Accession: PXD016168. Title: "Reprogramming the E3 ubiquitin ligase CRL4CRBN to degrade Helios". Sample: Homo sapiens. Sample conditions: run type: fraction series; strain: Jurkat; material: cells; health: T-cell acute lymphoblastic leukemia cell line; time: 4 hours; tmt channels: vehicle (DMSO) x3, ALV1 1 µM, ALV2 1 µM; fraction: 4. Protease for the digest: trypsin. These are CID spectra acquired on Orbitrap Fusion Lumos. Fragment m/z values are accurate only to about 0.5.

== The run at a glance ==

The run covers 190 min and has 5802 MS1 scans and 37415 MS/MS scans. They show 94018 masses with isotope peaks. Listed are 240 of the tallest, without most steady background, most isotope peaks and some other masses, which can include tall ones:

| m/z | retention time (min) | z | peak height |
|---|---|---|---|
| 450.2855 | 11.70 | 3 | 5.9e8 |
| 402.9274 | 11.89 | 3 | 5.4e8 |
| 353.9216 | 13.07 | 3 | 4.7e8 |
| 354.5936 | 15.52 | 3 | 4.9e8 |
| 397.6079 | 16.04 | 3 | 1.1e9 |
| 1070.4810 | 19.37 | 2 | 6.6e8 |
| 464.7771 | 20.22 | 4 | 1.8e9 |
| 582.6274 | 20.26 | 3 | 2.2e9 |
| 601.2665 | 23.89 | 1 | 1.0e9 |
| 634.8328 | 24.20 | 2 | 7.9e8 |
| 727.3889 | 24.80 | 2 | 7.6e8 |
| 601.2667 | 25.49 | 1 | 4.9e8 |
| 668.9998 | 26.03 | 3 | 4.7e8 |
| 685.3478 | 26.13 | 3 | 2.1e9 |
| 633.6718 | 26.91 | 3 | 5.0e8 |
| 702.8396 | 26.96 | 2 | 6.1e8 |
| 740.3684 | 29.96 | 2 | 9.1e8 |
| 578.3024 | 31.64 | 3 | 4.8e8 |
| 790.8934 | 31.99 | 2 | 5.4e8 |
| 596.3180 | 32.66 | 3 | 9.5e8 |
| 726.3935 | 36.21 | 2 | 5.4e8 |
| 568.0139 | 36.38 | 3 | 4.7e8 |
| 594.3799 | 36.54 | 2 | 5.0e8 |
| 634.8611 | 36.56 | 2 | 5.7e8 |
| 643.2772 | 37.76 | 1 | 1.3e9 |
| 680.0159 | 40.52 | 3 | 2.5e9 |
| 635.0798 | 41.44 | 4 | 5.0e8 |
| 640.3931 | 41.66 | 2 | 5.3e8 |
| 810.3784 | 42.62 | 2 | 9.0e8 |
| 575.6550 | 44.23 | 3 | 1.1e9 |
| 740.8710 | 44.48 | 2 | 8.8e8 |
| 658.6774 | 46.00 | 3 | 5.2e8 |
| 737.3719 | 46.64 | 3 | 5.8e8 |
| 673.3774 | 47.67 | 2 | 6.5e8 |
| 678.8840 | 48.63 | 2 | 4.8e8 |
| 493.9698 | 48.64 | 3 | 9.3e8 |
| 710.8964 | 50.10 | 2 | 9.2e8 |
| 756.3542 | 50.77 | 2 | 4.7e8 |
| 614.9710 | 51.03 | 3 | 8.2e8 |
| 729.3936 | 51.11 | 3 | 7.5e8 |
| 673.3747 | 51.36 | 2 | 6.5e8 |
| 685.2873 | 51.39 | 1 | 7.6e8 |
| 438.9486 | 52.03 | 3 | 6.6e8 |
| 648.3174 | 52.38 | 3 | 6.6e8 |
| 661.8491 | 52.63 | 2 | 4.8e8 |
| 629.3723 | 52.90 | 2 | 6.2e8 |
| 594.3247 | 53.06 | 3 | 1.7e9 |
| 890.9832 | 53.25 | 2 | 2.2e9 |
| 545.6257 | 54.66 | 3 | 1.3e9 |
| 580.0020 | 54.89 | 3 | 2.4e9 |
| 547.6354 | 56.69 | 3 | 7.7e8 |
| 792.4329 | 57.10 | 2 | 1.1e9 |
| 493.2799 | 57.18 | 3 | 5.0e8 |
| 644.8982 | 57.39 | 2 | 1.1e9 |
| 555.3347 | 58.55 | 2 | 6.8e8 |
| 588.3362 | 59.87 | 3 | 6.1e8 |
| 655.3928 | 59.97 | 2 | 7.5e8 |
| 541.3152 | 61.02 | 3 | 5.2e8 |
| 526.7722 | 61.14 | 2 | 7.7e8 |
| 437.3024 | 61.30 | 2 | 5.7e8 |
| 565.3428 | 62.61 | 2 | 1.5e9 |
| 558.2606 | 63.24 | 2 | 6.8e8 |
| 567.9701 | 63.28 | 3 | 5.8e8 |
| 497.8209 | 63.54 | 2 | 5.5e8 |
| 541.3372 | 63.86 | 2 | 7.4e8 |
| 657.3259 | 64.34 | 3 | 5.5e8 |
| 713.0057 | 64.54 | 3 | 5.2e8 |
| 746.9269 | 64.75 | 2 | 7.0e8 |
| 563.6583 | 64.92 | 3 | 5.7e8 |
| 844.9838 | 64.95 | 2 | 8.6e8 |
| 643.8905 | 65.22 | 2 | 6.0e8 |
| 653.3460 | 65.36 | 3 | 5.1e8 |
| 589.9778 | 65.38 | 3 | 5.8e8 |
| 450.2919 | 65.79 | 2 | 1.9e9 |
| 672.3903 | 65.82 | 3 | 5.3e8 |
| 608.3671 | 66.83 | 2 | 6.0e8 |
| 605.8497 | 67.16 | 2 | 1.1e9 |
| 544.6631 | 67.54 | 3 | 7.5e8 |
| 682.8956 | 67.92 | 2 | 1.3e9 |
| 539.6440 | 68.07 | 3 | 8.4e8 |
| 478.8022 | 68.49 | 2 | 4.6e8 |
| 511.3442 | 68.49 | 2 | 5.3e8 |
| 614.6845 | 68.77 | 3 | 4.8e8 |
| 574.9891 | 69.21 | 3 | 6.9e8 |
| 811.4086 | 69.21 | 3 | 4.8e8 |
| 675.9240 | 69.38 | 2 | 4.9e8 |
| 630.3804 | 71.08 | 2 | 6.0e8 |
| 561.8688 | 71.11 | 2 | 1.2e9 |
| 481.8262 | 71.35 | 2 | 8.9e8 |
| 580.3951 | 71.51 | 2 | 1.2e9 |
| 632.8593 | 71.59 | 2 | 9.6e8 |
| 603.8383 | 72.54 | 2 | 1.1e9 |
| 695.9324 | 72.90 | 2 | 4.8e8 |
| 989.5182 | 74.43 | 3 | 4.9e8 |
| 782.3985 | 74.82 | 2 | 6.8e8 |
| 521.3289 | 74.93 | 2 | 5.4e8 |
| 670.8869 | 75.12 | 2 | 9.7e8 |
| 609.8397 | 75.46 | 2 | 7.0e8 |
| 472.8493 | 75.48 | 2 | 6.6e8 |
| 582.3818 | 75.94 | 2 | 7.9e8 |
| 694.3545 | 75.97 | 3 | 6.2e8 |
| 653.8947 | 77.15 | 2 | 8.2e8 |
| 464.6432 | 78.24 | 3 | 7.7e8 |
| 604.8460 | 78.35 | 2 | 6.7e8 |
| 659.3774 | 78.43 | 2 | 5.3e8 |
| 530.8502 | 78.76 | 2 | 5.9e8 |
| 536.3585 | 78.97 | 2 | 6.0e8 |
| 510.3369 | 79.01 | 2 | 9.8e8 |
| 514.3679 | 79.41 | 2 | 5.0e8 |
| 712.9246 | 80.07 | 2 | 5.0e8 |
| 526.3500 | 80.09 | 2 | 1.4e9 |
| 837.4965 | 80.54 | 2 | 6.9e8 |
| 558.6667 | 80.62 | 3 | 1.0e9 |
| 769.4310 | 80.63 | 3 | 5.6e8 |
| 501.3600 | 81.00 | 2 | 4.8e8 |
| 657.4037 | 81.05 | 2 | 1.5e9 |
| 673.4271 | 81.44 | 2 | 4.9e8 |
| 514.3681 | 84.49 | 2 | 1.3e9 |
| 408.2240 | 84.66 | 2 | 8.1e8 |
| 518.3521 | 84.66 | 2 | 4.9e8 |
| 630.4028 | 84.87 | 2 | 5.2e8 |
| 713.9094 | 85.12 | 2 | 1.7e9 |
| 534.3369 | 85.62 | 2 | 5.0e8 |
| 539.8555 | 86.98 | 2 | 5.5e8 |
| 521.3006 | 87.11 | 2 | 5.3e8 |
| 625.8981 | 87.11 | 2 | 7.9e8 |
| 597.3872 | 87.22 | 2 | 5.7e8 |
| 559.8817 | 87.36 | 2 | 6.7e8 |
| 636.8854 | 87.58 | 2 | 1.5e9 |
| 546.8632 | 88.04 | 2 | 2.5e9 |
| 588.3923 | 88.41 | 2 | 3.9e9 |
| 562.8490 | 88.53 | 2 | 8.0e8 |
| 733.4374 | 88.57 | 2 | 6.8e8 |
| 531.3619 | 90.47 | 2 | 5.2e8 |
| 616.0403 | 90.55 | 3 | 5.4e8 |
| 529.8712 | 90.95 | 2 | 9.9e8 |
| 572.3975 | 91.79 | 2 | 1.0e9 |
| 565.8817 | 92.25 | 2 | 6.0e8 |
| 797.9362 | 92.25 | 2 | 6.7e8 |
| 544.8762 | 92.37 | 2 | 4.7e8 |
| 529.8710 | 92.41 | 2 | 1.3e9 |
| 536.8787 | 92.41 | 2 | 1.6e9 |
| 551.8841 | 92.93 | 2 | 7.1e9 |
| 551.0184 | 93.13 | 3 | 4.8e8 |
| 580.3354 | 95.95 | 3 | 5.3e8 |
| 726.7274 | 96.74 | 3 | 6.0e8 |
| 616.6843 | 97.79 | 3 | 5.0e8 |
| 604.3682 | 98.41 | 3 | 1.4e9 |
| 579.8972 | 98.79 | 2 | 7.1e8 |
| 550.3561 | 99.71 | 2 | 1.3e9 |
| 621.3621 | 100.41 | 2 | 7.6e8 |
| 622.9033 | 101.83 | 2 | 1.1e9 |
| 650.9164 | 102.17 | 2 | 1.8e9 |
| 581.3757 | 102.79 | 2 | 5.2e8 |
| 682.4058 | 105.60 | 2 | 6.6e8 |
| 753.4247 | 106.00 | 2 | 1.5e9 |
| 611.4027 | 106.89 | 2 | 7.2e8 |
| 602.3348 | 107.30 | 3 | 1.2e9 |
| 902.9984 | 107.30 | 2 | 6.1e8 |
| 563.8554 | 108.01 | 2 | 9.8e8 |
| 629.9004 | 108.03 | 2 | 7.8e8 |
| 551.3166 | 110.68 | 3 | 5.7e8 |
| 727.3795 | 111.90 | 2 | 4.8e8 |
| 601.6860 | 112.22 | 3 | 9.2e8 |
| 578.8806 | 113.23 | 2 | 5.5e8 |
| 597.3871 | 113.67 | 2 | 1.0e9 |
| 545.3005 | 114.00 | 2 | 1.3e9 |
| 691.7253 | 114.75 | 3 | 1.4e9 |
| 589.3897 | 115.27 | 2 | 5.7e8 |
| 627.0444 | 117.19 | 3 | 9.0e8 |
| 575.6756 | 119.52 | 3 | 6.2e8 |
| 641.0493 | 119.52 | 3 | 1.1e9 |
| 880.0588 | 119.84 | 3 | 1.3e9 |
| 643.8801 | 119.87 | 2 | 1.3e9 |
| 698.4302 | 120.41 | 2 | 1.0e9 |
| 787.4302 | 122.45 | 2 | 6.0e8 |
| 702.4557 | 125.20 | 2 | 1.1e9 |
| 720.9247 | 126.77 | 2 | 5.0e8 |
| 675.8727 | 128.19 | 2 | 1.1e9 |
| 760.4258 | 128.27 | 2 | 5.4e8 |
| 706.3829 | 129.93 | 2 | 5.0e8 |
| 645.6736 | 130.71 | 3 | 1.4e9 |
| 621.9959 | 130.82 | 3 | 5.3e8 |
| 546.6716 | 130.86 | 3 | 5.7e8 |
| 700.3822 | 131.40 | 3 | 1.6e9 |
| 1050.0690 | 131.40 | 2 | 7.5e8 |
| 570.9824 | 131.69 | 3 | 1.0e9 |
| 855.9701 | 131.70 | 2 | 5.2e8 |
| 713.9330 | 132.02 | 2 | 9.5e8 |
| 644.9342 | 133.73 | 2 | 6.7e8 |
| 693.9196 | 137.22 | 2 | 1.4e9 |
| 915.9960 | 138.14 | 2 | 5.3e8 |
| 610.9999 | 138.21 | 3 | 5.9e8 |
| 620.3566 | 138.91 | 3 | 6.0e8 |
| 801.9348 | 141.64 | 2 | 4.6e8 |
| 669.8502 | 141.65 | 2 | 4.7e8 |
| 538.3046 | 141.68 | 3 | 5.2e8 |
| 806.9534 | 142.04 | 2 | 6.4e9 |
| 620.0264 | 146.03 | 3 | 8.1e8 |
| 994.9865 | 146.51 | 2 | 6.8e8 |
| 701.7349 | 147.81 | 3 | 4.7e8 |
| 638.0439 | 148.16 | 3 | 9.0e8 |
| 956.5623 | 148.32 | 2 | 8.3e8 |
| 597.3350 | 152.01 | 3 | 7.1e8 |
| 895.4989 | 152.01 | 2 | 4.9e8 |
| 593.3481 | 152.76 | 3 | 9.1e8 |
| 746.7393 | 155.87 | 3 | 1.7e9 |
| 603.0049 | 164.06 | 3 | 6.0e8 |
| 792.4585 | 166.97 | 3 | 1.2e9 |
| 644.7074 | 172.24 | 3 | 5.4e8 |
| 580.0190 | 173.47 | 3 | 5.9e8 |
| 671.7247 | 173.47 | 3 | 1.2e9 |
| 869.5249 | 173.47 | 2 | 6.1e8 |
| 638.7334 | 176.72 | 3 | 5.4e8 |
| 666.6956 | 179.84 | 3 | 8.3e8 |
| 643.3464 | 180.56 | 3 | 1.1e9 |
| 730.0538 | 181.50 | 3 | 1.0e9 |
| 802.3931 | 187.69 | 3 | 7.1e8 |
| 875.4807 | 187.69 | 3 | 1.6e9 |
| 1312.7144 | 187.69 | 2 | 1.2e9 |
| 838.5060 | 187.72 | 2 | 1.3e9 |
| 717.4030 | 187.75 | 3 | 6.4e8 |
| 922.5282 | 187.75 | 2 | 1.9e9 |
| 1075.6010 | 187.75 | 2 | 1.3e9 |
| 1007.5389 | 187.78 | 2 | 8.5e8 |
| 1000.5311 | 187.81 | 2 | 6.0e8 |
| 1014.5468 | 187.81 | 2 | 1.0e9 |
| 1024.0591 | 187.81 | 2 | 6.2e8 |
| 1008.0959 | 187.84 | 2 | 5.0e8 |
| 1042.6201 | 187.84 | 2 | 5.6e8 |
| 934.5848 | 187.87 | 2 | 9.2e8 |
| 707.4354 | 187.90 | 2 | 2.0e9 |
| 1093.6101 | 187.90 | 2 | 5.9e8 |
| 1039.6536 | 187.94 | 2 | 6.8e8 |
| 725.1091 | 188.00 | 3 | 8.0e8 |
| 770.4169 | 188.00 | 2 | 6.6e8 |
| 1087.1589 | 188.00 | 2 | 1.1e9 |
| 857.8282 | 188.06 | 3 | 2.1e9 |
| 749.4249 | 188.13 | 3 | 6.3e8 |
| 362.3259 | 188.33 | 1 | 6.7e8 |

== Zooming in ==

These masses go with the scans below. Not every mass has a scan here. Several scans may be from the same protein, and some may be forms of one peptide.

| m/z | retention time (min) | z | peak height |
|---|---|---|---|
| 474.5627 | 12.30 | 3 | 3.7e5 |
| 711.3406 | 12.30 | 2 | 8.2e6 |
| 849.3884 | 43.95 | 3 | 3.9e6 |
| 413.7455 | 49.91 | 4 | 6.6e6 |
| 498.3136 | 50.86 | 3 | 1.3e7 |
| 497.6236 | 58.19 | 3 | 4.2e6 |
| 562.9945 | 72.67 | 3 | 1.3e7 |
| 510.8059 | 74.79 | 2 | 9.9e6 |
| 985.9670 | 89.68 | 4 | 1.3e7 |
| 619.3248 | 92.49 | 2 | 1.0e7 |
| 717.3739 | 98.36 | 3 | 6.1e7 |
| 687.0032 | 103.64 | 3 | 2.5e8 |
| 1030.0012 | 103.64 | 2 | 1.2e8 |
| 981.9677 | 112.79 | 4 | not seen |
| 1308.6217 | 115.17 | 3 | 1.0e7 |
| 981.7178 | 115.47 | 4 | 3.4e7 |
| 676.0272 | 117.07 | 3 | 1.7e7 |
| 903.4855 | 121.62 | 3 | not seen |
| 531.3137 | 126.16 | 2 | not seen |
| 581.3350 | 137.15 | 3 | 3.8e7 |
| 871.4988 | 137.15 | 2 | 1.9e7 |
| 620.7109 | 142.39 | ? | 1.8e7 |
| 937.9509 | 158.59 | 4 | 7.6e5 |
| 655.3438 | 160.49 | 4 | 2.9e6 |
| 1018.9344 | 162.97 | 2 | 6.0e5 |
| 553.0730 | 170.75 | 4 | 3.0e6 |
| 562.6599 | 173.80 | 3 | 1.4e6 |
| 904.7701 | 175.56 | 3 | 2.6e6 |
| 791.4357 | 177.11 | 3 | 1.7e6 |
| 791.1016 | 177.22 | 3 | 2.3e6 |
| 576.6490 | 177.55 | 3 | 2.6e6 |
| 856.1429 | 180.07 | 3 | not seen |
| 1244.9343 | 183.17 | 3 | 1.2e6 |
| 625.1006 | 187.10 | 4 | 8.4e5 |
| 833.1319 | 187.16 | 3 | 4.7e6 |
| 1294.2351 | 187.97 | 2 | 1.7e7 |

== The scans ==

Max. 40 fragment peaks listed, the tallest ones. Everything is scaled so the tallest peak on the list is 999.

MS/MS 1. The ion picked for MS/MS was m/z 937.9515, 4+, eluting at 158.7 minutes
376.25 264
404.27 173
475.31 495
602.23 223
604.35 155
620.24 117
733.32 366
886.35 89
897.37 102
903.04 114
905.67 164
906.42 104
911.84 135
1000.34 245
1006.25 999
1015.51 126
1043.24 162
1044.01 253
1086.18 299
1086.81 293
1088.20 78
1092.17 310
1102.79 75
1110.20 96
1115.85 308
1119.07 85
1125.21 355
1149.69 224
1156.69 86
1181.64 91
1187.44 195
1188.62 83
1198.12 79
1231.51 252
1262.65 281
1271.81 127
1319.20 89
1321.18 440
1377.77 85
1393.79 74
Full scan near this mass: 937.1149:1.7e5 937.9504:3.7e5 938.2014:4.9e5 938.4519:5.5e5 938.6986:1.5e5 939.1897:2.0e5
Peak annotations: y1 376.25; y2 475.31; y3 604.35; y23^3+ 903.04; y26^3+ 1006.25; y27^3+ 1044.01; y28^3+ 1086.81; y29^3+ 1115.85; y30^3+ 1149.69; y31^3+ 1187.44; b3 404.27; b5 620.24; b6 733.32; b26^2+ 1393.79; b5-18 602.23
Best match: [Acetyl]-M[Oxidation]ITSELPVLQDSTNETTAHSDAGSELEETEVK[TMT6plex]
Confidence in the match: 90%

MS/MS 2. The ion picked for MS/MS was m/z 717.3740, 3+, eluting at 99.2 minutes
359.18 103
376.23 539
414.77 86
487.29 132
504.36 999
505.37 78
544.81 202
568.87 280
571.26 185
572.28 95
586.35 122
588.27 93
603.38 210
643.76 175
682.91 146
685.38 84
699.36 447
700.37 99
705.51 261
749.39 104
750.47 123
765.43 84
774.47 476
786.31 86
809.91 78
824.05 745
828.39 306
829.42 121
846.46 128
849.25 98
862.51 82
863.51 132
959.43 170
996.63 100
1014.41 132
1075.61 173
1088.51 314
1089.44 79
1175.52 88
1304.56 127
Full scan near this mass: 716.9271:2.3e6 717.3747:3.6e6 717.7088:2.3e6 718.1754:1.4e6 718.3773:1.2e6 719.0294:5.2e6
Peak annotations: y1 376.23; y2 504.36; y3 603.38; y5 846.46; b4 586.35; b5 699.36; b6 828.39; b7 959.43; b8 1088.51; b8^2+ 544.81; b9 1175.52; b9^2+ 588.27; b10 1304.56; b12^2+ 774.47; b13^2+ 824.05; y1-17 359.18; y2-17 487.29; b10-18^2+ 643.76; b12-18^2+ 765.43; y2 isotope 505.37; b8 isotope 1089.44
Best match: [TMT6plex]-GDALIEMESEQDVQK[TMT6plex]
Confidence in the match: 99%

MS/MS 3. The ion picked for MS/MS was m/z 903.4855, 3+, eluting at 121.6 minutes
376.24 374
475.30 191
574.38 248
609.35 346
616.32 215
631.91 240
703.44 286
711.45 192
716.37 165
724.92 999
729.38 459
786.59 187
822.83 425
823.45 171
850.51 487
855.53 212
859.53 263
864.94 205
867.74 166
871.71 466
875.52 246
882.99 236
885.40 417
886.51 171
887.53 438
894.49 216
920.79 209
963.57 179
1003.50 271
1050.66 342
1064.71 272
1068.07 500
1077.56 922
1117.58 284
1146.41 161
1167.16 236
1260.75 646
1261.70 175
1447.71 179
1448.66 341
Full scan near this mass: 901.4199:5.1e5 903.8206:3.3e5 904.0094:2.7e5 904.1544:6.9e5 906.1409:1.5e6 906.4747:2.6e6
Peak annotations: y1 376.24; y2 475.30; y3 574.38; y4 703.44; y5 850.51; y6 963.57; y7 1064.71; y9 1260.75; y17^2+ 1050.66; b4 609.35; b10^2+ 631.91; b12 1448.66; b12^2+ 724.92; b14^2+ 822.83; b17^2+ 1003.50; b18^2+ 1068.07; b19^2+ 1117.58; b20^2+ 1167.16; y9 isotope 1261.70
Best match: [TMT6plex]-ANGHPQQNGEGEPVTLFEVVK[TMT6plex]
Confidence in the match: 99%

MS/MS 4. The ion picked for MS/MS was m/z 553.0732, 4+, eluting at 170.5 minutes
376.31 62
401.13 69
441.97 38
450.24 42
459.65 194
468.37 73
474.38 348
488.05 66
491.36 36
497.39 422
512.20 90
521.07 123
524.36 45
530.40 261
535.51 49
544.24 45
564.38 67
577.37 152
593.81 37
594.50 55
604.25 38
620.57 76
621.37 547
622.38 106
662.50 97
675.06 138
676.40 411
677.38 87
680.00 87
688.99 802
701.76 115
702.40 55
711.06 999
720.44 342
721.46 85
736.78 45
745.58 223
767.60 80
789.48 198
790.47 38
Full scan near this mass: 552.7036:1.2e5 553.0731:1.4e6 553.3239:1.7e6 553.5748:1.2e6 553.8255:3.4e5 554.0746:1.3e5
Peak annotations: y4 564.38; y5 621.37; y6 720.44; y10^2+ 593.81; y11^2+ 662.50; y12^2+ 711.06; y12^3+ 474.38; y13^2+ 767.60; b3 577.37; b4 676.40; b5 789.48; b9^2+ 620.57; b10^2+ 688.99; b10^3+ 459.65; b11^2+ 745.58; b11^3+ 497.39; b12^3+ 530.40; b10-18^2+ 680.00; y13^3+ or b7^2+ 512.20; y5 isotope 622.38; b4 isotope 677.38; y6 isotope 721.46; b5 isotope 790.47
Best match: [TMT6plex]-SLFVLPHTDHLVGYIIR
Confidence in the match: 99%

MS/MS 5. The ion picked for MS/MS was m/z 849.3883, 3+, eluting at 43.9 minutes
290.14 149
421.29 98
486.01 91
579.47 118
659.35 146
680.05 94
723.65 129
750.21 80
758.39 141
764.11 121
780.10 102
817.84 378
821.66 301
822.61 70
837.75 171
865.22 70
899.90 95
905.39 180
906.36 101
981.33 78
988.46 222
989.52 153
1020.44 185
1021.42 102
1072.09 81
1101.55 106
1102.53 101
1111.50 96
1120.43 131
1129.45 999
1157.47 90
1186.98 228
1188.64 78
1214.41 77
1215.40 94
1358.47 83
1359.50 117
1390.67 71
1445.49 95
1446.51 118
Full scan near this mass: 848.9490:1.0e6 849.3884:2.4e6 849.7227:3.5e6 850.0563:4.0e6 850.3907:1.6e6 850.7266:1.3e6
Peak annotations: y2 290.14; y7 905.39; y8 1020.44; y9 1157.47; y9^2+ 579.47; y10 1214.41; y12 1358.47; y12^2+ 680.05; y13 1445.49; y13^2+ 723.65; y14^2+ 780.10; b5 659.35; b6 758.39; b8 988.46; b9 1101.55; b10 1188.64; b14^2+ 764.11; b15^2+ 821.66; b16^2+ 865.22; b20^2+ 1129.45; b21^2+ 1186.98; b17-18^2+ or b17-17^2+ 899.90; y7 isotope 906.36; b8 isotope 989.52; y8 isotope 1021.42
Best match: [TMT6plex]-VGGSEVTELSGSGHDSSYYDDR
Confidence in the match: 99%

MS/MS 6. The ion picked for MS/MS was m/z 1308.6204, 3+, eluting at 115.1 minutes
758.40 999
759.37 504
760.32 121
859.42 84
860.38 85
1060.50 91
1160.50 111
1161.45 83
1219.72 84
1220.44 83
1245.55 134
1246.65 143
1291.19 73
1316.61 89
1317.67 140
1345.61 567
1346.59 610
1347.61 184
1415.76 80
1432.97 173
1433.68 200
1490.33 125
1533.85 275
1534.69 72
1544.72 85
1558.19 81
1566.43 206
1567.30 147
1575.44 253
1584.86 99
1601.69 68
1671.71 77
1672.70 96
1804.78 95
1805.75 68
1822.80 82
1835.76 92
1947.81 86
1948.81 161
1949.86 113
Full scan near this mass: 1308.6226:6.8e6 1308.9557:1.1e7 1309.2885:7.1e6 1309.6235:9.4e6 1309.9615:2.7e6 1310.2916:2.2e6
Peak annotations: y6 758.40; y7 859.42; y9 1060.50; y11 1245.55; y12 1316.61; y13 1415.76; b10 1160.50; b12 1345.61; b18 1947.81; b23^2+ 1219.72; b28^2+ 1432.97; a12 1317.67; y6 isotope 759.37; b10 isotope 1161.45
Best match: [TMT6plex]-GQPGNAYDGAGQPSAAYLSMSQGAVANANSTPPPYER
Confidence in the match: 90%

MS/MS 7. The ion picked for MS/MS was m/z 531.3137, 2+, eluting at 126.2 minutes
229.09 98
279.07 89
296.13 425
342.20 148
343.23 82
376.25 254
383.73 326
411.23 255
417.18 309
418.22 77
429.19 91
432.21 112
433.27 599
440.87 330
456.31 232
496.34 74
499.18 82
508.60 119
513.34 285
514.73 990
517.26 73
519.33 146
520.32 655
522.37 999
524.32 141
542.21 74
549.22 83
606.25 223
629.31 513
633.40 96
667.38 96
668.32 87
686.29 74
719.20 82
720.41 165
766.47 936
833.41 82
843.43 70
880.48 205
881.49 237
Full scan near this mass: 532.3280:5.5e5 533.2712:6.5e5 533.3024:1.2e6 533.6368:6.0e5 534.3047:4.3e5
Peak annotations: y2 296.13; y5 549.22; y6 606.25; y7 719.20; b1 343.23; b2 456.31; b3 513.34; b5 667.38; b6 766.47; b7 880.48; y2-17 279.07; b3-17 496.34; parent-18^2+ 522.37
Best match: [TMT6plex]-LLGPGVNY
Confidence in the match: 99%

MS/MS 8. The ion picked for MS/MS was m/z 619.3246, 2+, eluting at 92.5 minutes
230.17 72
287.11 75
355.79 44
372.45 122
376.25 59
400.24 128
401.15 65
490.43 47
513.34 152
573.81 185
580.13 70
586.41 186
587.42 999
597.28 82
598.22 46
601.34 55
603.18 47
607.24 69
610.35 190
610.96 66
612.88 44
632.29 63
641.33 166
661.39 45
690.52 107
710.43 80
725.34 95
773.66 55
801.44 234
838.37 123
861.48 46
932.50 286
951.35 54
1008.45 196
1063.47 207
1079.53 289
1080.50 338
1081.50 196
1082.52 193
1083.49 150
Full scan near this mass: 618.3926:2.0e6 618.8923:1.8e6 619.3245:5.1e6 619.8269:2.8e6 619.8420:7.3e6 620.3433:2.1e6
Peak annotations: y4 597.28; y5 725.34; y6 838.37; y7 951.35; b1 287.11; b2 400.24; b3 513.34; b4 641.33; b5 801.44; b6 932.50; b7 1063.47; y4-17 580.13; parent-18^2+ 610.35
Best match: [TMT6plex]-GLLQC[Carbamidomethyl]MMR
Confidence in the match: 99%

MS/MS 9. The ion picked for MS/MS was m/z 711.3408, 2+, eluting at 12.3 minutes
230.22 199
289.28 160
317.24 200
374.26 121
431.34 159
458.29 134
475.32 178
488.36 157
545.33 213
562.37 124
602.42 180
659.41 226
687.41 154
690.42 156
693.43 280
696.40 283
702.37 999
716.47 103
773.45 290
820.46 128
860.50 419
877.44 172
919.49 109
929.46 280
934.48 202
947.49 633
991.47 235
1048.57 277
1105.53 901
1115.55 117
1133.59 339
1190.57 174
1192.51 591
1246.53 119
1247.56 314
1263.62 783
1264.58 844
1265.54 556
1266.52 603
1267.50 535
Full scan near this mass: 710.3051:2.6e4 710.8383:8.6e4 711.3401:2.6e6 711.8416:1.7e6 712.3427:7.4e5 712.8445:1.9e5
Peak annotations: y4 475.32; y5 562.37; y9 820.46; y10 877.44; y11 934.48; y12 991.47; y13 1048.57; y14 1105.53; b1 317.24; b2 374.26; b3 431.34; b4 488.36; b5 545.33; b6 602.42; b7 659.41; b8 716.47; b9 773.45; b10 860.50; b11 947.49; b12 1133.59; b13 1190.57; b14 1247.56; y4-17 458.29; b11-18 929.46; b12-18 1115.55; a11 919.49; a1 or y3 289.28; parent-18^2+ 702.37
Best match: [TMT6plex]-SGGGGGGGGSSWGGR
Confidence in the match: 99%

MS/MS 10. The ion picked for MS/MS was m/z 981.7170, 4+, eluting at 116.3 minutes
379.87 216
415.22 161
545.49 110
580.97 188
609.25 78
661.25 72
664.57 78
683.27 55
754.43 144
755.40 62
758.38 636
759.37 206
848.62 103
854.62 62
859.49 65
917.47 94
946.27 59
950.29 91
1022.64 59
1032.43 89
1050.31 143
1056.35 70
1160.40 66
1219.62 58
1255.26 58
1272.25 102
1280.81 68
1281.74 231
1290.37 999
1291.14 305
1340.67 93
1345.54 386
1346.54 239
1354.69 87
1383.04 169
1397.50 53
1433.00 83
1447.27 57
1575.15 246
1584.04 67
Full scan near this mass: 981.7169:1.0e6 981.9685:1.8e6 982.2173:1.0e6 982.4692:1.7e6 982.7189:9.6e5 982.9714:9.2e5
Same neutral mass as scan 6, at another charge. Shared peaks include scan 6's b10, b12, b23^2+, b28^2+, y6 and y7.
Peak annotations: y5 661.25; y6 758.38; y6^2+ 379.87; y7 859.49; y25^2+ 1290.37; y27^2+ 1383.04; b2 415.22; b5 683.27; b6 754.43; b7 917.47; b8 1032.43; b9^2+ 545.49; b10 1160.40; b10^2+ 580.97; b11^2+ 609.25; b12 1345.54; b23^2+ 1219.62; b24^2+ 1255.26; b28^2+ 1433.00; b31^2+ 1584.04; b6 isotope 755.40; y6 isotope 759.37; b12 isotope 1346.54
Best match: [TMT6plex]-GQPGNAYDGAGQPSAAYLSMSQGAVANANSTPPPYER
Confidence in the match: 90%

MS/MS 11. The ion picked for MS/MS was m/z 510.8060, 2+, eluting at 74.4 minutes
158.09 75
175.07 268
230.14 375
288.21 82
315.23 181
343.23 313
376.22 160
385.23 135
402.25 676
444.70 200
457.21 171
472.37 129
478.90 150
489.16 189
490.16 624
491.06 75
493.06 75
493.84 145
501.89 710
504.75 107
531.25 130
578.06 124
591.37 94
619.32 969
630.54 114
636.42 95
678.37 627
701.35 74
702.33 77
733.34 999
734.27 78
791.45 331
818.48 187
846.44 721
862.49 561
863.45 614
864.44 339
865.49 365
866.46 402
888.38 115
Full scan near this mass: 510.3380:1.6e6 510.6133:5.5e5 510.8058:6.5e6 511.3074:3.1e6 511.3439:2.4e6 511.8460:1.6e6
Peak annotations: y1 175.07; y3 343.23; y5 531.25; b2 490.16; b3 591.37; b4 678.37; b6 846.44; y1-17 158.09; b2-18 472.37; a6 818.48; parent-18^2+ 501.89; b2 isotope 491.06
Best match: [TMT6plex]-FLTSAPR
Confidence in the match: 35%
Close rivals: other (65%)

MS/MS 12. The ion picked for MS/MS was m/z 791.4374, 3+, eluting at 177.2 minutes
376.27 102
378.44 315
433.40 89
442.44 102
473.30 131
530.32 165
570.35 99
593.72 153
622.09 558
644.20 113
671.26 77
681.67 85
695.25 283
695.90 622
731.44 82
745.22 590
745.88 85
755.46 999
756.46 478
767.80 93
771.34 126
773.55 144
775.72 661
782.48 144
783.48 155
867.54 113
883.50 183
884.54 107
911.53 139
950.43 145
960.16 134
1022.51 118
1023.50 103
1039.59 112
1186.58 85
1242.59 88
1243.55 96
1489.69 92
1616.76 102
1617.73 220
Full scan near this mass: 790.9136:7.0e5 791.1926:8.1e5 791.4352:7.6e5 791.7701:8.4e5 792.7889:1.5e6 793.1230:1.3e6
Peak annotations: y1 376.27; y2 473.30; y3 530.32; y5 755.46; y5^2+ 378.44; y6 883.50; y6^2+ 442.44; y9 1186.58; y9^2+ 593.72; b4 731.44; b6 1022.51; b8 1242.59; b8^2+ 622.09; b9^2+ 695.25; b10^2+ 745.22; b11 1616.76; b14^2+ 950.43; y5 isotope 756.46; y6 isotope 884.54
Best match: [TMT6plex]-ITTWYQYGFVQPQGPK[TMT6plex] via the M+1 peak
Confidence in the match: 90%
Close rivals: [TMT6plex]-ITTWYQ[Deamidated]YGFVQPQGPK[TMT6plex] (5%)

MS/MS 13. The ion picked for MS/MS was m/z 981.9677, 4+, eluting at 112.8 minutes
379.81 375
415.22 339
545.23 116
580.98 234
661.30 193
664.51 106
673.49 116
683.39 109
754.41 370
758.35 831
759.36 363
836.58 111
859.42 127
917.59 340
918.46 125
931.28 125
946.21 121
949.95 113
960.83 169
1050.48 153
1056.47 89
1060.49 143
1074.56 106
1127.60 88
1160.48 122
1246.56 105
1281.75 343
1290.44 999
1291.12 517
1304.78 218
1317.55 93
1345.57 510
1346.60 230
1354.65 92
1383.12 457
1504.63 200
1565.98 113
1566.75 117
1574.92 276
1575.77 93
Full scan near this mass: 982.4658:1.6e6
Peak annotations: y5 661.30; y6 758.35; y6^2+ 379.81; y7 859.42; y9 1060.49; y25^2+ 1290.44; y27^2+ 1383.12; y30^2+ 1504.63; b2 415.22; b5 683.39; b6 754.41; b7 917.59; b9^2+ 545.23; b10 1160.48; b10^2+ 580.98; b12 1345.57; b12^2+ 673.49; b25^2+ 1304.78; b20-18^2+ 1074.56; b31-18^2+ 1574.92; a12 1317.55; y16^2+ or b16^2+ 836.58; b24-18^2+ or b24-17^2+ 1246.56; y6 isotope 759.36; b7 isotope 918.46; b12 isotope 1346.60
Best match: [TMT6plex]-GQPGNAYDGAGQPSAAYLSMSQGAVANANSTPPPYER via the M+1 peak
Confidence in the match: 60%
Close rivals: [TMT6plex]-GQPGNAYDGAGQPSAAYLSMSQGAVAN[Deamidated]ANSTPPPYER (20%); other (20%)

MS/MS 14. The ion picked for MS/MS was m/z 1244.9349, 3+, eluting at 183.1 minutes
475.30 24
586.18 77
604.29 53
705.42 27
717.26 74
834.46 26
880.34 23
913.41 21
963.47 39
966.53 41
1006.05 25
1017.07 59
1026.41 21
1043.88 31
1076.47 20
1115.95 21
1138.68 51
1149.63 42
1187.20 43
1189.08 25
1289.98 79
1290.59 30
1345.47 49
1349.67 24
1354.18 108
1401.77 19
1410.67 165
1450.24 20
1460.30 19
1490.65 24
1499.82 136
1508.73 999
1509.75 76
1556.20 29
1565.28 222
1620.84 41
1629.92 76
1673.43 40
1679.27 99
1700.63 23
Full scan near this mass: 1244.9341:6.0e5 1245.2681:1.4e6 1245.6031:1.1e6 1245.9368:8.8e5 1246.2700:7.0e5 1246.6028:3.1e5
Against scan 1, this peptide measures about 15.99 Da lighter. Shared peaks include that scan's y29^3+ and y30^3+. Shifted by that mass: scan 1's b6 to 717.26.
Peak annotations: y4 705.42; y5 834.46; y6 963.47; y7 1076.47; y10 1349.67; y14^2+ 880.34; y16^2+ 966.53; y17^2+ 1017.07; y19^2+ 1138.68; y20^2+ 1189.08; y22^2+ 1289.98; y23^2+ 1354.18; y24^2+ 1410.67; y26^2+ 1508.73; y29^2+ 1673.43; y29^3+ 1115.95; y30^3+ 1149.63; b6 717.26; b8 913.41; b9 1026.41; b15 1700.63; b31^2+ 1679.27; y26-18^2+ 1499.82; b29^2+ or y27^2+ 1565.28
Best match: [Acetyl]-MITSELPVLQDSTNETTAHSDAGSELEETEVK[TMT6plex]
Confidence in the match: 99%

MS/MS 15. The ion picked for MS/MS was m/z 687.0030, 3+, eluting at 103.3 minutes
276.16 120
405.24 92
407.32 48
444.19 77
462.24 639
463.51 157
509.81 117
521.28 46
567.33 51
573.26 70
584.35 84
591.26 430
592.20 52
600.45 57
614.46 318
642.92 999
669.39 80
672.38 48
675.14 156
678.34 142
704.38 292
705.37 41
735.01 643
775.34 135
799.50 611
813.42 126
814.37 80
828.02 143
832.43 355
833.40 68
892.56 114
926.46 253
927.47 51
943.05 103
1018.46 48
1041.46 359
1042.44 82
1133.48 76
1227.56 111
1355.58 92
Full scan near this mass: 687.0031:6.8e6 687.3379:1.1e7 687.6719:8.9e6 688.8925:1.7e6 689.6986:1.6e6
Peak annotations: y2 276.16; y3 405.24; y4 462.24; y5 591.26; y6 704.38; y7 775.34; y8 832.43; y9 1018.46; y9^2+ 509.81; y10 1133.48; y10^2+ 567.33; b5 813.42; b5^2+ 407.32; b6 926.46; b7 1041.46; b7^2+ 521.28; b8 1227.56; b8^2+ 614.46; b9^2+ 642.92; b10 1355.58; b10^2+ 678.34; b11^2+ 735.01; b12^2+ 799.50; b13^2+ 828.02; b14^2+ 892.56; b15^2+ 943.05; y4-18 444.19; y5-18 573.26; y12-18^2+ 672.38; b10-18^2+ 669.39; y5 isotope 592.20; y6 isotope 705.37; y8 isotope 833.40; b6 isotope 927.47; b7 isotope 1042.44
Best match: [TMT6plex]-PENQDIDWGALEGETR
Confidence in the match: 99%

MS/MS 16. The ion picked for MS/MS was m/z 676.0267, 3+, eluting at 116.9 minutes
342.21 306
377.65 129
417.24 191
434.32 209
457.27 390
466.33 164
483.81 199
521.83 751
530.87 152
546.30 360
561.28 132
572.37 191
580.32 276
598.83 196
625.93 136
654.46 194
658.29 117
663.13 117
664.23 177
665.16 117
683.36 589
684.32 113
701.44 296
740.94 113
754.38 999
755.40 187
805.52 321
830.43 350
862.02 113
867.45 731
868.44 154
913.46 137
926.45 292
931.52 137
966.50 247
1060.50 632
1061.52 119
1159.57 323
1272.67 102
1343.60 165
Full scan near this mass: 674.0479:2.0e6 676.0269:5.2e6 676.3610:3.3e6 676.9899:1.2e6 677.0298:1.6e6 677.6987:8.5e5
Peak annotations: y3 417.24; y4 546.30; y5 683.36; y5^2+ 342.21; y6 754.38; y6^2+ 377.65; y7 867.45; y7^2+ 434.32; y8 966.50; y8^2+ 483.81; y10^2+ 598.83; b3 572.37; b4 701.44; b5 830.43; b6 931.52; b6^2+ 466.33; b7 1060.50; b7^2+ 530.87; b8 1159.57; b8^2+ 580.32; b9 1272.67; b10 1343.60; b11^2+ 740.94; b12^2+ 805.52; b13^2+ 862.02; b14^2+ 926.45; y11-18^2+ 654.46; b6-18 913.46; b7-18^2+ 521.83; y6 isotope 755.40; y7 isotope 868.44; b7 isotope 1061.52
Best match: [TMT6plex]-QLTEETEVLAHEIER
Confidence in the match: 99%

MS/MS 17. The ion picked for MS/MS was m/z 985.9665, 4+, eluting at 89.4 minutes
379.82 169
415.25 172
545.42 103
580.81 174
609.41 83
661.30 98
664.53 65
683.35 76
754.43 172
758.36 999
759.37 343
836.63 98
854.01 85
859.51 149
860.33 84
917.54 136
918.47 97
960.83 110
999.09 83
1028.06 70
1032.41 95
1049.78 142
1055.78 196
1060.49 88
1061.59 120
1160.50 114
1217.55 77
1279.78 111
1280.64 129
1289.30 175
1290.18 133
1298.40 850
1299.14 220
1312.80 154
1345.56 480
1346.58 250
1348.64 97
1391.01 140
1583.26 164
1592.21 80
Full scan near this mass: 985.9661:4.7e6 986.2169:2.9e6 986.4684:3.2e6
Peak annotations: y5 661.30; y6 758.36; y6^2+ 379.82; y7 859.51; y9 1060.49; y25^2+ 1298.40; y27^2+ 1391.01; b2 415.25; b5 683.35; b6 754.43; b7 917.54; b8 1032.41; b9^2+ 545.42; b10 1160.50; b10^2+ 580.81; b11 1217.55; b11^2+ 609.41; b12 1345.56; b25^2+ 1312.80; b31^2+ 1592.21; y25-18^2+ 1289.30; a9 1061.59; y16^2+ or b16^2+ 836.63; y6 isotope 759.37; y7 isotope 860.33; b7 isotope 918.47; b12 isotope 1346.58
Best match: [TMT6plex]-GQPGNAYDGAGQPSAAYLSM[Oxidation]SQGAVANANSTPPPYER via the M+1 peak
Confidence in the match: 80%
Close rivals: [TMT6plex]-GQPGNAYDGAGQ[Deamidated]PSAAYLSM[Oxidation]SQGAVANANSTPPPYER (5%); other (15%)

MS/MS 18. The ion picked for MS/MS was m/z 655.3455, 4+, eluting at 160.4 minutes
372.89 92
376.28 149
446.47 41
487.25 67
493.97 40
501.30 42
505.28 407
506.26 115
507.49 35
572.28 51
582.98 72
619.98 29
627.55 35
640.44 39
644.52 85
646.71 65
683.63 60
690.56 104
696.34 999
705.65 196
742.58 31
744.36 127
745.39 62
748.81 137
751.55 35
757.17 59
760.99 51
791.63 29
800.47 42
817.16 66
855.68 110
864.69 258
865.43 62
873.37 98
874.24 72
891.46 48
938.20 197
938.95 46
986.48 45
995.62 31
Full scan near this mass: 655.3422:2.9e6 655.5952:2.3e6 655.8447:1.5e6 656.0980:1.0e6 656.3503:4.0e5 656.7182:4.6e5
Peak annotations: y1 376.28; y2 505.28; y5 744.36; y5^2+ 372.89; y6 891.46; y10^2+ 696.34; b3 501.30; b4 572.28; b7 873.37; b8 986.48; b13^2+ 800.47; b15^2+ 938.20; y2-18 487.25; b14^2+ or y13-18^2+ 864.69; y2 isotope 506.26; y5 isotope 745.39
Best match: [TMT6plex]-GDVAEGDLIEHFSQFGT[Dehydrated]VEK[TMT6plex]
Confidence in the match: 80%
Close rivals: other (20%)

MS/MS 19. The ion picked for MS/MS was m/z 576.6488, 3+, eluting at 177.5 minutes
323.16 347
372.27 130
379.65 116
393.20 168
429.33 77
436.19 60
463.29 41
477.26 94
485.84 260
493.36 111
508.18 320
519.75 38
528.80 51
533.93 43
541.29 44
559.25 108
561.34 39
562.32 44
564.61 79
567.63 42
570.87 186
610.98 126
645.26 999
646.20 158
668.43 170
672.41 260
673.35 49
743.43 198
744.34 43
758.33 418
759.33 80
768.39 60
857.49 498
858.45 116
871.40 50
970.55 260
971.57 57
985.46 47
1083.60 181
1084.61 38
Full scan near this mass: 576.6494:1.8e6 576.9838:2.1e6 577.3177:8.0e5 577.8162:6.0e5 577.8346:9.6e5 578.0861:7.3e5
Peak annotations: y3 393.20; y4 508.18; y5 645.26; y5^2+ 323.16; y6 758.33; y6^2+ 379.65; y7 871.40; y7^2+ 436.19; y8 985.46; y8^2+ 493.36; y9^2+ 528.80; b3 559.25; b4 672.41; b5 743.43; b5^2+ 372.27; b6 857.49; b6^2+ 429.33; b7 970.55; b7^2+ 485.84; b8 1083.60; b9^2+ 610.98; b10^2+ 668.43; y9-18^2+ 519.75; b3-18 541.29; b12-18^2+ 768.39; b7-18^2+ or b7-17^2+ 477.26; parent-18^3+ 570.87; y5 isotope 646.20; b4 isotope 673.35; b5 isotope 744.34; y6 isotope 759.33; b6 isotope 858.45; b7 isotope 971.57; b8 isotope 1084.61
Best match: [TMT6plex]-ELSLANLIHDMSR
Confidence in the match: 99%

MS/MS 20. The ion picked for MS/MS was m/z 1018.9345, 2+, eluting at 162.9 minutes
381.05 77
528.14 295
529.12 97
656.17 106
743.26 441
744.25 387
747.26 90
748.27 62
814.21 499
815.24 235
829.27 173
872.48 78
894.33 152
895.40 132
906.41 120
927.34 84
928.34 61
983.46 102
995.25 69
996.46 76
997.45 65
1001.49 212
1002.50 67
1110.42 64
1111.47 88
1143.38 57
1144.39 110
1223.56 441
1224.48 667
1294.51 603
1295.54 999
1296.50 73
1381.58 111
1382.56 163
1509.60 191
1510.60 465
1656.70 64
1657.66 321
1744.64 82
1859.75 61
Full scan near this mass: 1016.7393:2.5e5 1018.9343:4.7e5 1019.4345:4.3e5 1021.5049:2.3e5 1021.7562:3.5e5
Peak annotations: y3 381.05; y4 528.14; y5 656.17; y6 743.26; y7 814.21; y8 927.34; y10 1143.38; b5 747.26; b6 894.33; b8 1110.42; b9 1223.56; b10 1294.51; b11 1381.58; b12 1509.60; b13 1656.70; y9-18 996.46; a7 995.25; y4 isotope 529.12; y7 isotope 815.24; y8 isotope 928.34
Best match: [TMT6plex]-SGEEDFESLASQFSDC[Carbamidomethyl]
Confidence in the match: 99%

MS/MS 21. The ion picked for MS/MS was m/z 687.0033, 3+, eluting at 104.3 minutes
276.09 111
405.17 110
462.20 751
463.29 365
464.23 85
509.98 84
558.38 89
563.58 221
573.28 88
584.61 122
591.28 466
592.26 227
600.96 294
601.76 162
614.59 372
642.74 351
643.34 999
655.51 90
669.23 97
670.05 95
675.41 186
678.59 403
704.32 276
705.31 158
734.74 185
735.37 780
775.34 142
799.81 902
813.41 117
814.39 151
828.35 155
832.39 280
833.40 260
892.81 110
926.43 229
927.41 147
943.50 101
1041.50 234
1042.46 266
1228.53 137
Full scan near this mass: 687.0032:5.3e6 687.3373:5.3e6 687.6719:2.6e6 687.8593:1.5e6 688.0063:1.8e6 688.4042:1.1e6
Same precursor as scan 15. Shared peaks include scan 15's y2, y3, y4, y5, y6, y7, y8 and y9^2+.
Peak annotations: y2 276.09; y3 405.17; y4 462.20; y5 591.28; y6 704.32; y7 775.34; y8 832.39; y9^2+ 509.98; b5 813.41; b6 926.43; b7 1041.50; b8^2+ 614.59; b9^2+ 642.74; b10^2+ 678.59; b11^2+ 734.74; b12^2+ 799.81; b13^2+ 828.35; b14^2+ 892.81; y5-18 573.28; y8-18 814.39; y10-18^2+ 558.38; y11-18 1228.53; y5 isotope 592.26; y6 isotope 705.31; b6 isotope 927.41
Best match: [TMT6plex]-PENQDIDWGALEGETR
Confidence in the match: 99%

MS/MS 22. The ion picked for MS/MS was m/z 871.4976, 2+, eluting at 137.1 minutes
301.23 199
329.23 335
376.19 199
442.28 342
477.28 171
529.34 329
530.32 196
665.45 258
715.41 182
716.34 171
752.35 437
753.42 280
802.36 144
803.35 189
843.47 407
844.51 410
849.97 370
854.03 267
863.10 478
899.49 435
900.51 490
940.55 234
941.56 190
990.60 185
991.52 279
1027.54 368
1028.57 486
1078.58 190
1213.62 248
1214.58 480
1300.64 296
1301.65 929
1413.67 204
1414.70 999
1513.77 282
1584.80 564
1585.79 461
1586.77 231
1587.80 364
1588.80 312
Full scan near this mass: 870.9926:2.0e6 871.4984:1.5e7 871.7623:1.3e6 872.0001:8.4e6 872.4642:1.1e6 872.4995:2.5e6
Peak annotations: y1 376.19; y2 477.28; y4 665.45; y5 752.35; y6 899.49; y7 1027.54; y8 1213.62; y9 1300.64; y10 1413.67; b1 329.23; b2 442.28; b3 529.34; b4 715.41; b5 843.47; b6 990.60; a1 301.23
Best match: [TMT6plex]-VLSWQFSSTTK[TMT6plex]
Confidence in the match: 99%

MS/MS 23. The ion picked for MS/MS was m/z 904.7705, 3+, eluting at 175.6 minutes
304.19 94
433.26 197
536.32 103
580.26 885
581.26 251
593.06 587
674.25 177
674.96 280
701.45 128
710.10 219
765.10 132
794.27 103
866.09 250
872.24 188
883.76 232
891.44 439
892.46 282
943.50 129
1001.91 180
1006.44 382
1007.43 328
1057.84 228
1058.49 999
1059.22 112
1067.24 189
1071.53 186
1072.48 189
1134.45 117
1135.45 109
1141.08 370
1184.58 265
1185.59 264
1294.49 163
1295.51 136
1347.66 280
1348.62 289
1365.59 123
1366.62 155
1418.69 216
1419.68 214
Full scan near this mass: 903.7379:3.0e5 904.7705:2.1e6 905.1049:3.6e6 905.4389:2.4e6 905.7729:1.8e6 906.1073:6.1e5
Peak annotations: y2 304.19; y3 433.26; y4 580.26; y6 794.27; y7 891.44; y8 1006.44; y9 1134.45; y10 1294.49; y11 1365.59; y12^2+ 765.10; b4 701.45; b7 943.50; b8 1071.53; b8^2+ 536.32; b9^2+ 593.06; b10 1347.66; b11 1418.69; b11^2+ 710.10; b17^2+ 1067.24; b17-18^2+ 1058.49; b10^2+ or y11-18^2+ 674.25; b9 or y20^2+ 1184.58; y4 isotope 581.26; y7 isotope 892.46; y10 isotope 1295.51; b11 isotope 1419.68
Best match: [TMT6plex]-DGLWNGAQLYAC[Carbamidomethyl]QDPTIFEER
Confidence in the match: 99%

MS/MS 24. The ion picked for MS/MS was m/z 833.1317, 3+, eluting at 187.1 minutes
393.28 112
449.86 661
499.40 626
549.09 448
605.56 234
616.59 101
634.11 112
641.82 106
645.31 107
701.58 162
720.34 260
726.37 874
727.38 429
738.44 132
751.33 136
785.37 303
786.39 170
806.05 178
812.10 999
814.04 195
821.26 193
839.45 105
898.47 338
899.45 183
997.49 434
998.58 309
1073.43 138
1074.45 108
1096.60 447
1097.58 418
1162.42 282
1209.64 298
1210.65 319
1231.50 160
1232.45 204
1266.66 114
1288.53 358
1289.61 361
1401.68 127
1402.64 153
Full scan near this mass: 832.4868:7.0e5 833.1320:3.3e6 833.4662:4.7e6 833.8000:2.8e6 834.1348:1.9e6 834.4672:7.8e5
Peak annotations: y6 726.37; y7 839.45; y9 1073.43; y11 1231.50; y11^2+ 616.59; y12 1288.53; y12^2+ 645.31; y13 1401.68; y13^2+ 701.58; y14^2+ 751.33; b5 785.37; b5^2+ 393.28; b6 898.47; b6^2+ 449.86; b7 997.49; b7^2+ 499.40; b8 1096.60; b9 1209.64; b9^2+ 605.56; b10 1266.66; b10^2+ 634.11; b20^2+ 1162.42; y6 isotope 727.38; b5 isotope 786.39; b6 isotope 899.45; b7 isotope 998.58; y9 isotope 1074.45; y12 isotope 1289.61
Best match: [TMT6plex]-QLAENLVVIGGTSM[Oxidation]LPGFLHR
Confidence in the match: 99%

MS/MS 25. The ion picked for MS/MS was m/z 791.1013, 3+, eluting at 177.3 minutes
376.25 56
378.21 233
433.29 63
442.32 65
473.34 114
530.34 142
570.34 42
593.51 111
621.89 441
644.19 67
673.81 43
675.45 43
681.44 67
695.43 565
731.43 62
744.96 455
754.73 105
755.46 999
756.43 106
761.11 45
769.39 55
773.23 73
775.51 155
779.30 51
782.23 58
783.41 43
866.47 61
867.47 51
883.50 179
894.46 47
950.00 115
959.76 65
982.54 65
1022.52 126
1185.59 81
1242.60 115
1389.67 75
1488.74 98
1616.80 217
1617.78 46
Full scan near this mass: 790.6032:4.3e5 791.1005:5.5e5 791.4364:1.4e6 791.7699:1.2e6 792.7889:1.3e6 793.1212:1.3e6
Peak annotations: y1 376.25; y2 473.34; y3 530.34; y5 755.46; y5^2+ 378.21; y6 883.50; y6^2+ 442.32; y7 982.54; y10^2+ 675.45; b4 731.43; b5 894.46; b6 1022.52; b7 1185.59; b8 1242.60; b8^2+ 621.89; b9 1389.67; b9^2+ 695.43; b10 1488.74; b10^2+ 744.96; b11 1616.80; b14^2+ 950.00; b7^2+ or y9^2+ 593.51; y5 isotope 756.43; b11 isotope 1617.78
Best match: [TMT6plex]-ITTWYQYGFVQPQGPK[TMT6plex]
Confidence in the match: 99%

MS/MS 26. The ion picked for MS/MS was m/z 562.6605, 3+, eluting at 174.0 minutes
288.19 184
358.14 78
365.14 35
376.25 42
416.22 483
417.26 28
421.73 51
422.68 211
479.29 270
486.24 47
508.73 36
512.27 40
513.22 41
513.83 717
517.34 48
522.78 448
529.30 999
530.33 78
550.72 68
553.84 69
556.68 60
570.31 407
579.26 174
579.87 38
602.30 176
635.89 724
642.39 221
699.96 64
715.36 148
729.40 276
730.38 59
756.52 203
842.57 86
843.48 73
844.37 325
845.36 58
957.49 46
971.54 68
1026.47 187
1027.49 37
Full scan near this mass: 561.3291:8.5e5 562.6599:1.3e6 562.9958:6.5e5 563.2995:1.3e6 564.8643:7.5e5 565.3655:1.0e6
Peak annotations: y2 288.19; y3 416.22; y4 529.30; y5 642.39; y6 729.40; y6^2+ 365.14; y7 842.57; y7^2+ 421.73; y8 971.54; y8^2+ 486.24; b3 602.30; b4 715.36; b5 844.37; b5^2+ 422.68; b6 957.49; b6^2+ 479.29; b7^2+ 522.78; b8^2+ 579.26; b9^2+ 635.89; b10^2+ 699.96; b11^2+ 756.52; y4-17 512.27; b7-18 1026.47; b7-18^2+ 513.83; b8-18^2+ 570.31; y3 isotope 417.26; y4 isotope 530.33; y6 isotope 730.38; b5 isotope 845.36
Best match: [TMT6plex]-ENEIELSLLQLR
Confidence in the match: 99%

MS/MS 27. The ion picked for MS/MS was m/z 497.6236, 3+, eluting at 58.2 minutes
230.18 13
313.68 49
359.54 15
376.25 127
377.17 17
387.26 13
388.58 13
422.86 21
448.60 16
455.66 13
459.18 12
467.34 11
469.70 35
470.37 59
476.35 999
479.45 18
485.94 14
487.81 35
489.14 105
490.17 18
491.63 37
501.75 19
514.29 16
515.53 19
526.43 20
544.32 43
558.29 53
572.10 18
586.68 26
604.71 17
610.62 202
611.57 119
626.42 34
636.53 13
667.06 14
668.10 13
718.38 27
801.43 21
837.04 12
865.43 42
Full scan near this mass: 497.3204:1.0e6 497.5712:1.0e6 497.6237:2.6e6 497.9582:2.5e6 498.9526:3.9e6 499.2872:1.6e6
Peak annotations: y1 376.25; y3 626.42; y3^2+ 313.68; b5 718.38; b6 865.43; b8^2+ 558.29; y6^2+ or y2 489.14; parent-18^3+ 491.63; y1 isotope 377.17
Best match: [TMT6plex]-IGNFGM[Oxidation]HLK[TMT6plex]
Confidence in the match: 99%

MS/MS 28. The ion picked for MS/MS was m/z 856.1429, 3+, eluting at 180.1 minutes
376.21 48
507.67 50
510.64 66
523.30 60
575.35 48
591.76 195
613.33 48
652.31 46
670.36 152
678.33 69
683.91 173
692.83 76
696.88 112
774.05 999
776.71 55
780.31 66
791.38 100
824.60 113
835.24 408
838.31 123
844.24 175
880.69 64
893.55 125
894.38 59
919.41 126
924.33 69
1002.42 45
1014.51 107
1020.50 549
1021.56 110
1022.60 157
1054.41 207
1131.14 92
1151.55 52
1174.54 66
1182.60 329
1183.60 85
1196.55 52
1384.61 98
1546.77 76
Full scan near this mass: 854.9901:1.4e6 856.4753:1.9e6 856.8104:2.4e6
Peak annotations: y5 575.35; y9 1014.51; y9^2+ 507.67; y11 1182.60; y11^2+ 591.76; y13^2+ 696.88; y15 1546.77; y15^2+ 774.05; y16^2+ 824.60; b4 678.33; b5 791.38; b6 919.41; b7 1020.50; b9 1174.54; b11 1384.61; b11^2+ 692.83; b13^2+ 776.71; b21^2+ 1196.55; b7-18 1002.42; b11-18^2+ 683.91; b20-18^2+ 1131.14; b7 isotope 1021.56; y11 isotope 1183.60
Best match: [TMT6plex]-TDTMIQTPGPLPAPQLTSTVLR
Confidence in the match: 90%

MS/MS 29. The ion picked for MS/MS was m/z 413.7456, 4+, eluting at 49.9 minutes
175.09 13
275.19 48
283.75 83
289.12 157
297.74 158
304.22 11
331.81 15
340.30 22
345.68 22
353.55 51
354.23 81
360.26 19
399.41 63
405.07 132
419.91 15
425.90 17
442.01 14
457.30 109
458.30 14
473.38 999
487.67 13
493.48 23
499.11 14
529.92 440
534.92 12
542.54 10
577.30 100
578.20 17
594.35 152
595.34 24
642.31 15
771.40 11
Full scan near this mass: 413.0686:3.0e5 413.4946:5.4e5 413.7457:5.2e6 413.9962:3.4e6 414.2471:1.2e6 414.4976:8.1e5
Peak annotations: y7^2+ 473.38; y8^2+ 529.92; y8^3+ 353.55; b2 457.30; b3 594.35; b3^2+ 297.74; b4^2+ 354.23; b10^3+ 493.48; b3-17 577.30; b2 isotope 458.30; b3-17 isotope 578.20; b3 isotope 595.34
Best match: [TMT6plex]-LNHIFRPQIER
Confidence in the match: 99%

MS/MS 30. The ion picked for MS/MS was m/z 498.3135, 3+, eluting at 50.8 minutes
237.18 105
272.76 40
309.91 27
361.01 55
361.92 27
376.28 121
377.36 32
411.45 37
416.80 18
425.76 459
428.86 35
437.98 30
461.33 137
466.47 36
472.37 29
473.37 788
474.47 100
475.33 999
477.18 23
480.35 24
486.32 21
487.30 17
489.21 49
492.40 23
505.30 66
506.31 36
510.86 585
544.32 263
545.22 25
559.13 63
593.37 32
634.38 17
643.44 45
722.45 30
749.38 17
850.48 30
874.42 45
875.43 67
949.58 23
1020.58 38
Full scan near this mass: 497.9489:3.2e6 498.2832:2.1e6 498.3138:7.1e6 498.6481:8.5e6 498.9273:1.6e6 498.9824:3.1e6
Peak annotations: y1 376.28; y2 473.37; y2^2+ 237.18; y3 544.32; y3^2+ 272.76; y4 643.44; b2 480.35; b3 593.37; b4 722.45; b5 850.48; b5^2+ 425.76; b6 949.58; b6^2+ 475.33; b7 1020.58; b7^2+ 510.86; y1 isotope 377.36; y2 isotope 474.47; y3 isotope 545.22
Best match: [TMT6plex]-HLLEQVAPK[TMT6plex]
Confidence in the match: 99%

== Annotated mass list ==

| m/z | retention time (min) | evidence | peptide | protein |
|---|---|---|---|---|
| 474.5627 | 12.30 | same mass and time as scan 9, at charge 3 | [TMT6plex]-SGGGGGGGGSSWGGR | HNRNPA0 |
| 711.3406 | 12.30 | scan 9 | [TMT6plex]-SGGGGGGGGSSWGGR | HNRNPA0 |
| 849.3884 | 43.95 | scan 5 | [TMT6plex]-VGGSEVTELSGSGHDSSYYDDR | BRD9 |
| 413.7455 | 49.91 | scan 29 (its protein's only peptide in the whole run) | [TMT6plex]-LNHIFRPQIER | BOD1 (rests on one peptide) |
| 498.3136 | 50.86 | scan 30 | [TMT6plex]-HLLEQVAPK[TMT6plex] | LCP1 |
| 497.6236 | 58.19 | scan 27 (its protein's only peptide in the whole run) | [TMT6plex]-IGNFGM[Oxidation]HLK[TMT6plex] | TRAF6 (rests on one peptide) |
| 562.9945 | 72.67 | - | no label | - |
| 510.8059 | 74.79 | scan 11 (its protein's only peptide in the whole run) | [TMT6plex]-FLTSAPR (only a guess) | CXorf49, if the peptide is right (rests on one peptide) |
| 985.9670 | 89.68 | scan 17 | [TMT6plex]-GQPGNAYDGAGQPSAAYLSM[Oxidation]SQGAVANANSTPPPYER via the M+1 peak (modification uncertain) | RBM14 |
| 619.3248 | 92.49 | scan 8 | [TMT6plex]-GLLQC[Carbamidomethyl]MMR | PHKA2 |
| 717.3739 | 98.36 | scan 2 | [TMT6plex]-GDALIEMESEQDVQK[TMT6plex] | GRSF1 |
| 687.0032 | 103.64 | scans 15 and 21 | [TMT6plex]-PENQDIDWGALEGETR | LCP1 |
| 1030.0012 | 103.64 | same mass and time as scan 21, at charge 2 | [TMT6plex]-PENQDIDWGALEGETR | LCP1 |
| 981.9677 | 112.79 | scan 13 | [TMT6plex]-GQPGNAYDGAGQPSAAYLSMSQGAVANANSTPPPYER via the M+1 peak (uncertain) | RBM14, if the peptide is right |
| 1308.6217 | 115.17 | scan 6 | [TMT6plex]-GQPGNAYDGAGQPSAAYLSMSQGAVANANSTPPPYER | RBM14 |
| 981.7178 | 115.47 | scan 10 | [TMT6plex]-GQPGNAYDGAGQPSAAYLSMSQGAVANANSTPPPYER | RBM14 |
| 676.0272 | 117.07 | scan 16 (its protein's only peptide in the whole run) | [TMT6plex]-QLTEETEVLAHEIER | TRIM35 (rests on one peptide) |
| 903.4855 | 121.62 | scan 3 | [TMT6plex]-ANGHPQQNGEGEPVTLFEVVK[TMT6plex] | STAG1 |
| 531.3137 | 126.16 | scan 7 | [TMT6plex]-LLGPGVNY | STAT3 |
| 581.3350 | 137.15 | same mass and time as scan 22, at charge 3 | [TMT6plex]-VLSWQFSSTTK[TMT6plex] | STAT3 |
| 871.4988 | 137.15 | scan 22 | [TMT6plex]-VLSWQFSSTTK[TMT6plex] | STAT3 |
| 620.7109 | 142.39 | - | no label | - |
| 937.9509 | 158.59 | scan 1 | [Acetyl]-M[Oxidation]ITSELPVLQDSTNETTAHSDAGSELEETEVK[TMT6plex] | STAG1 |
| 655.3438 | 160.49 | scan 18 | [TMT6plex]-GDVAEGDLIEHFSQFGT[Dehydrated]VEK[TMT6plex] (uncertain) | HNRNPA0, if the peptide is right |
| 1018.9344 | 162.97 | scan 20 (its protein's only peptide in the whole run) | [TMT6plex]-SGEEDFESLASQFSDC[Carbamidomethyl] | PIN1 (rests on one peptide) |
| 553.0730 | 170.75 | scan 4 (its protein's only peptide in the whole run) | [TMT6plex]-SLFVLPHTDHLVGYIIR | TRAPPC11 (rests on one peptide) |
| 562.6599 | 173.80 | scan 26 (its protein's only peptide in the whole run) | [TMT6plex]-ENEIELSLLQLR | RPGRIP1L (rests on one peptide) |
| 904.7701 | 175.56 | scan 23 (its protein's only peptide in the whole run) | [TMT6plex]-DGLWNGAQLYAC[Carbamidomethyl]QDPTIFEER | JAK3 (rests on one peptide) |
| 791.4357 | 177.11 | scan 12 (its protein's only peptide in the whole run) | [TMT6plex]-ITTWYQYGFVQPQGPK[TMT6plex] via the M+1 peak | POMGNT2 (rests on one peptide) |
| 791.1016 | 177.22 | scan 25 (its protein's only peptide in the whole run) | [TMT6plex]-ITTWYQYGFVQPQGPK[TMT6plex] | POMGNT2 (rests on one peptide) |
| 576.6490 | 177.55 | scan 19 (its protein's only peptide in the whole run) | [TMT6plex]-ELSLANLIHDMSR | HBS1L (rests on one peptide) |
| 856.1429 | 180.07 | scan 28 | [TMT6plex]-TDTMIQTPGPLPAPQLTSTVLR | STAG1 |
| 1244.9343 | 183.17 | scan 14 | [Acetyl]-MITSELPVLQDSTNETTAHSDAGSELEETEVK[TMT6plex] | STAG1 |
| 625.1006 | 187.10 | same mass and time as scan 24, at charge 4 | [TMT6plex]-QLAENLVVIGGTSM[Oxidation]LPGFLHR | ACTR10 |
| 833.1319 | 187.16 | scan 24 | [TMT6plex]-QLAENLVVIGGTSM[Oxidation]LPGFLHR | ACTR10 |
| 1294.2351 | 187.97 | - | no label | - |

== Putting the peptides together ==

- Scans 1, 3, 14 and 28: 3 peptides of Cohesin subunit SA-1 (STAG1, Q8WVM7). These scans cover residues 1-32, 72-92 and 1102-1123 of its 1258 residues.
- Scans 7 and 22: 2 peptides of Signal transducer and activator of transcription 3 (STAT3, P40763). These scans cover residues 507-517 and 532-539 of its 770 residues.
- Scans 15, 21 and 30: 2 peptides of Plastin-2 (LCP1, P13796). These scans cover residues 301-309 and 380-395 of its 627 residues.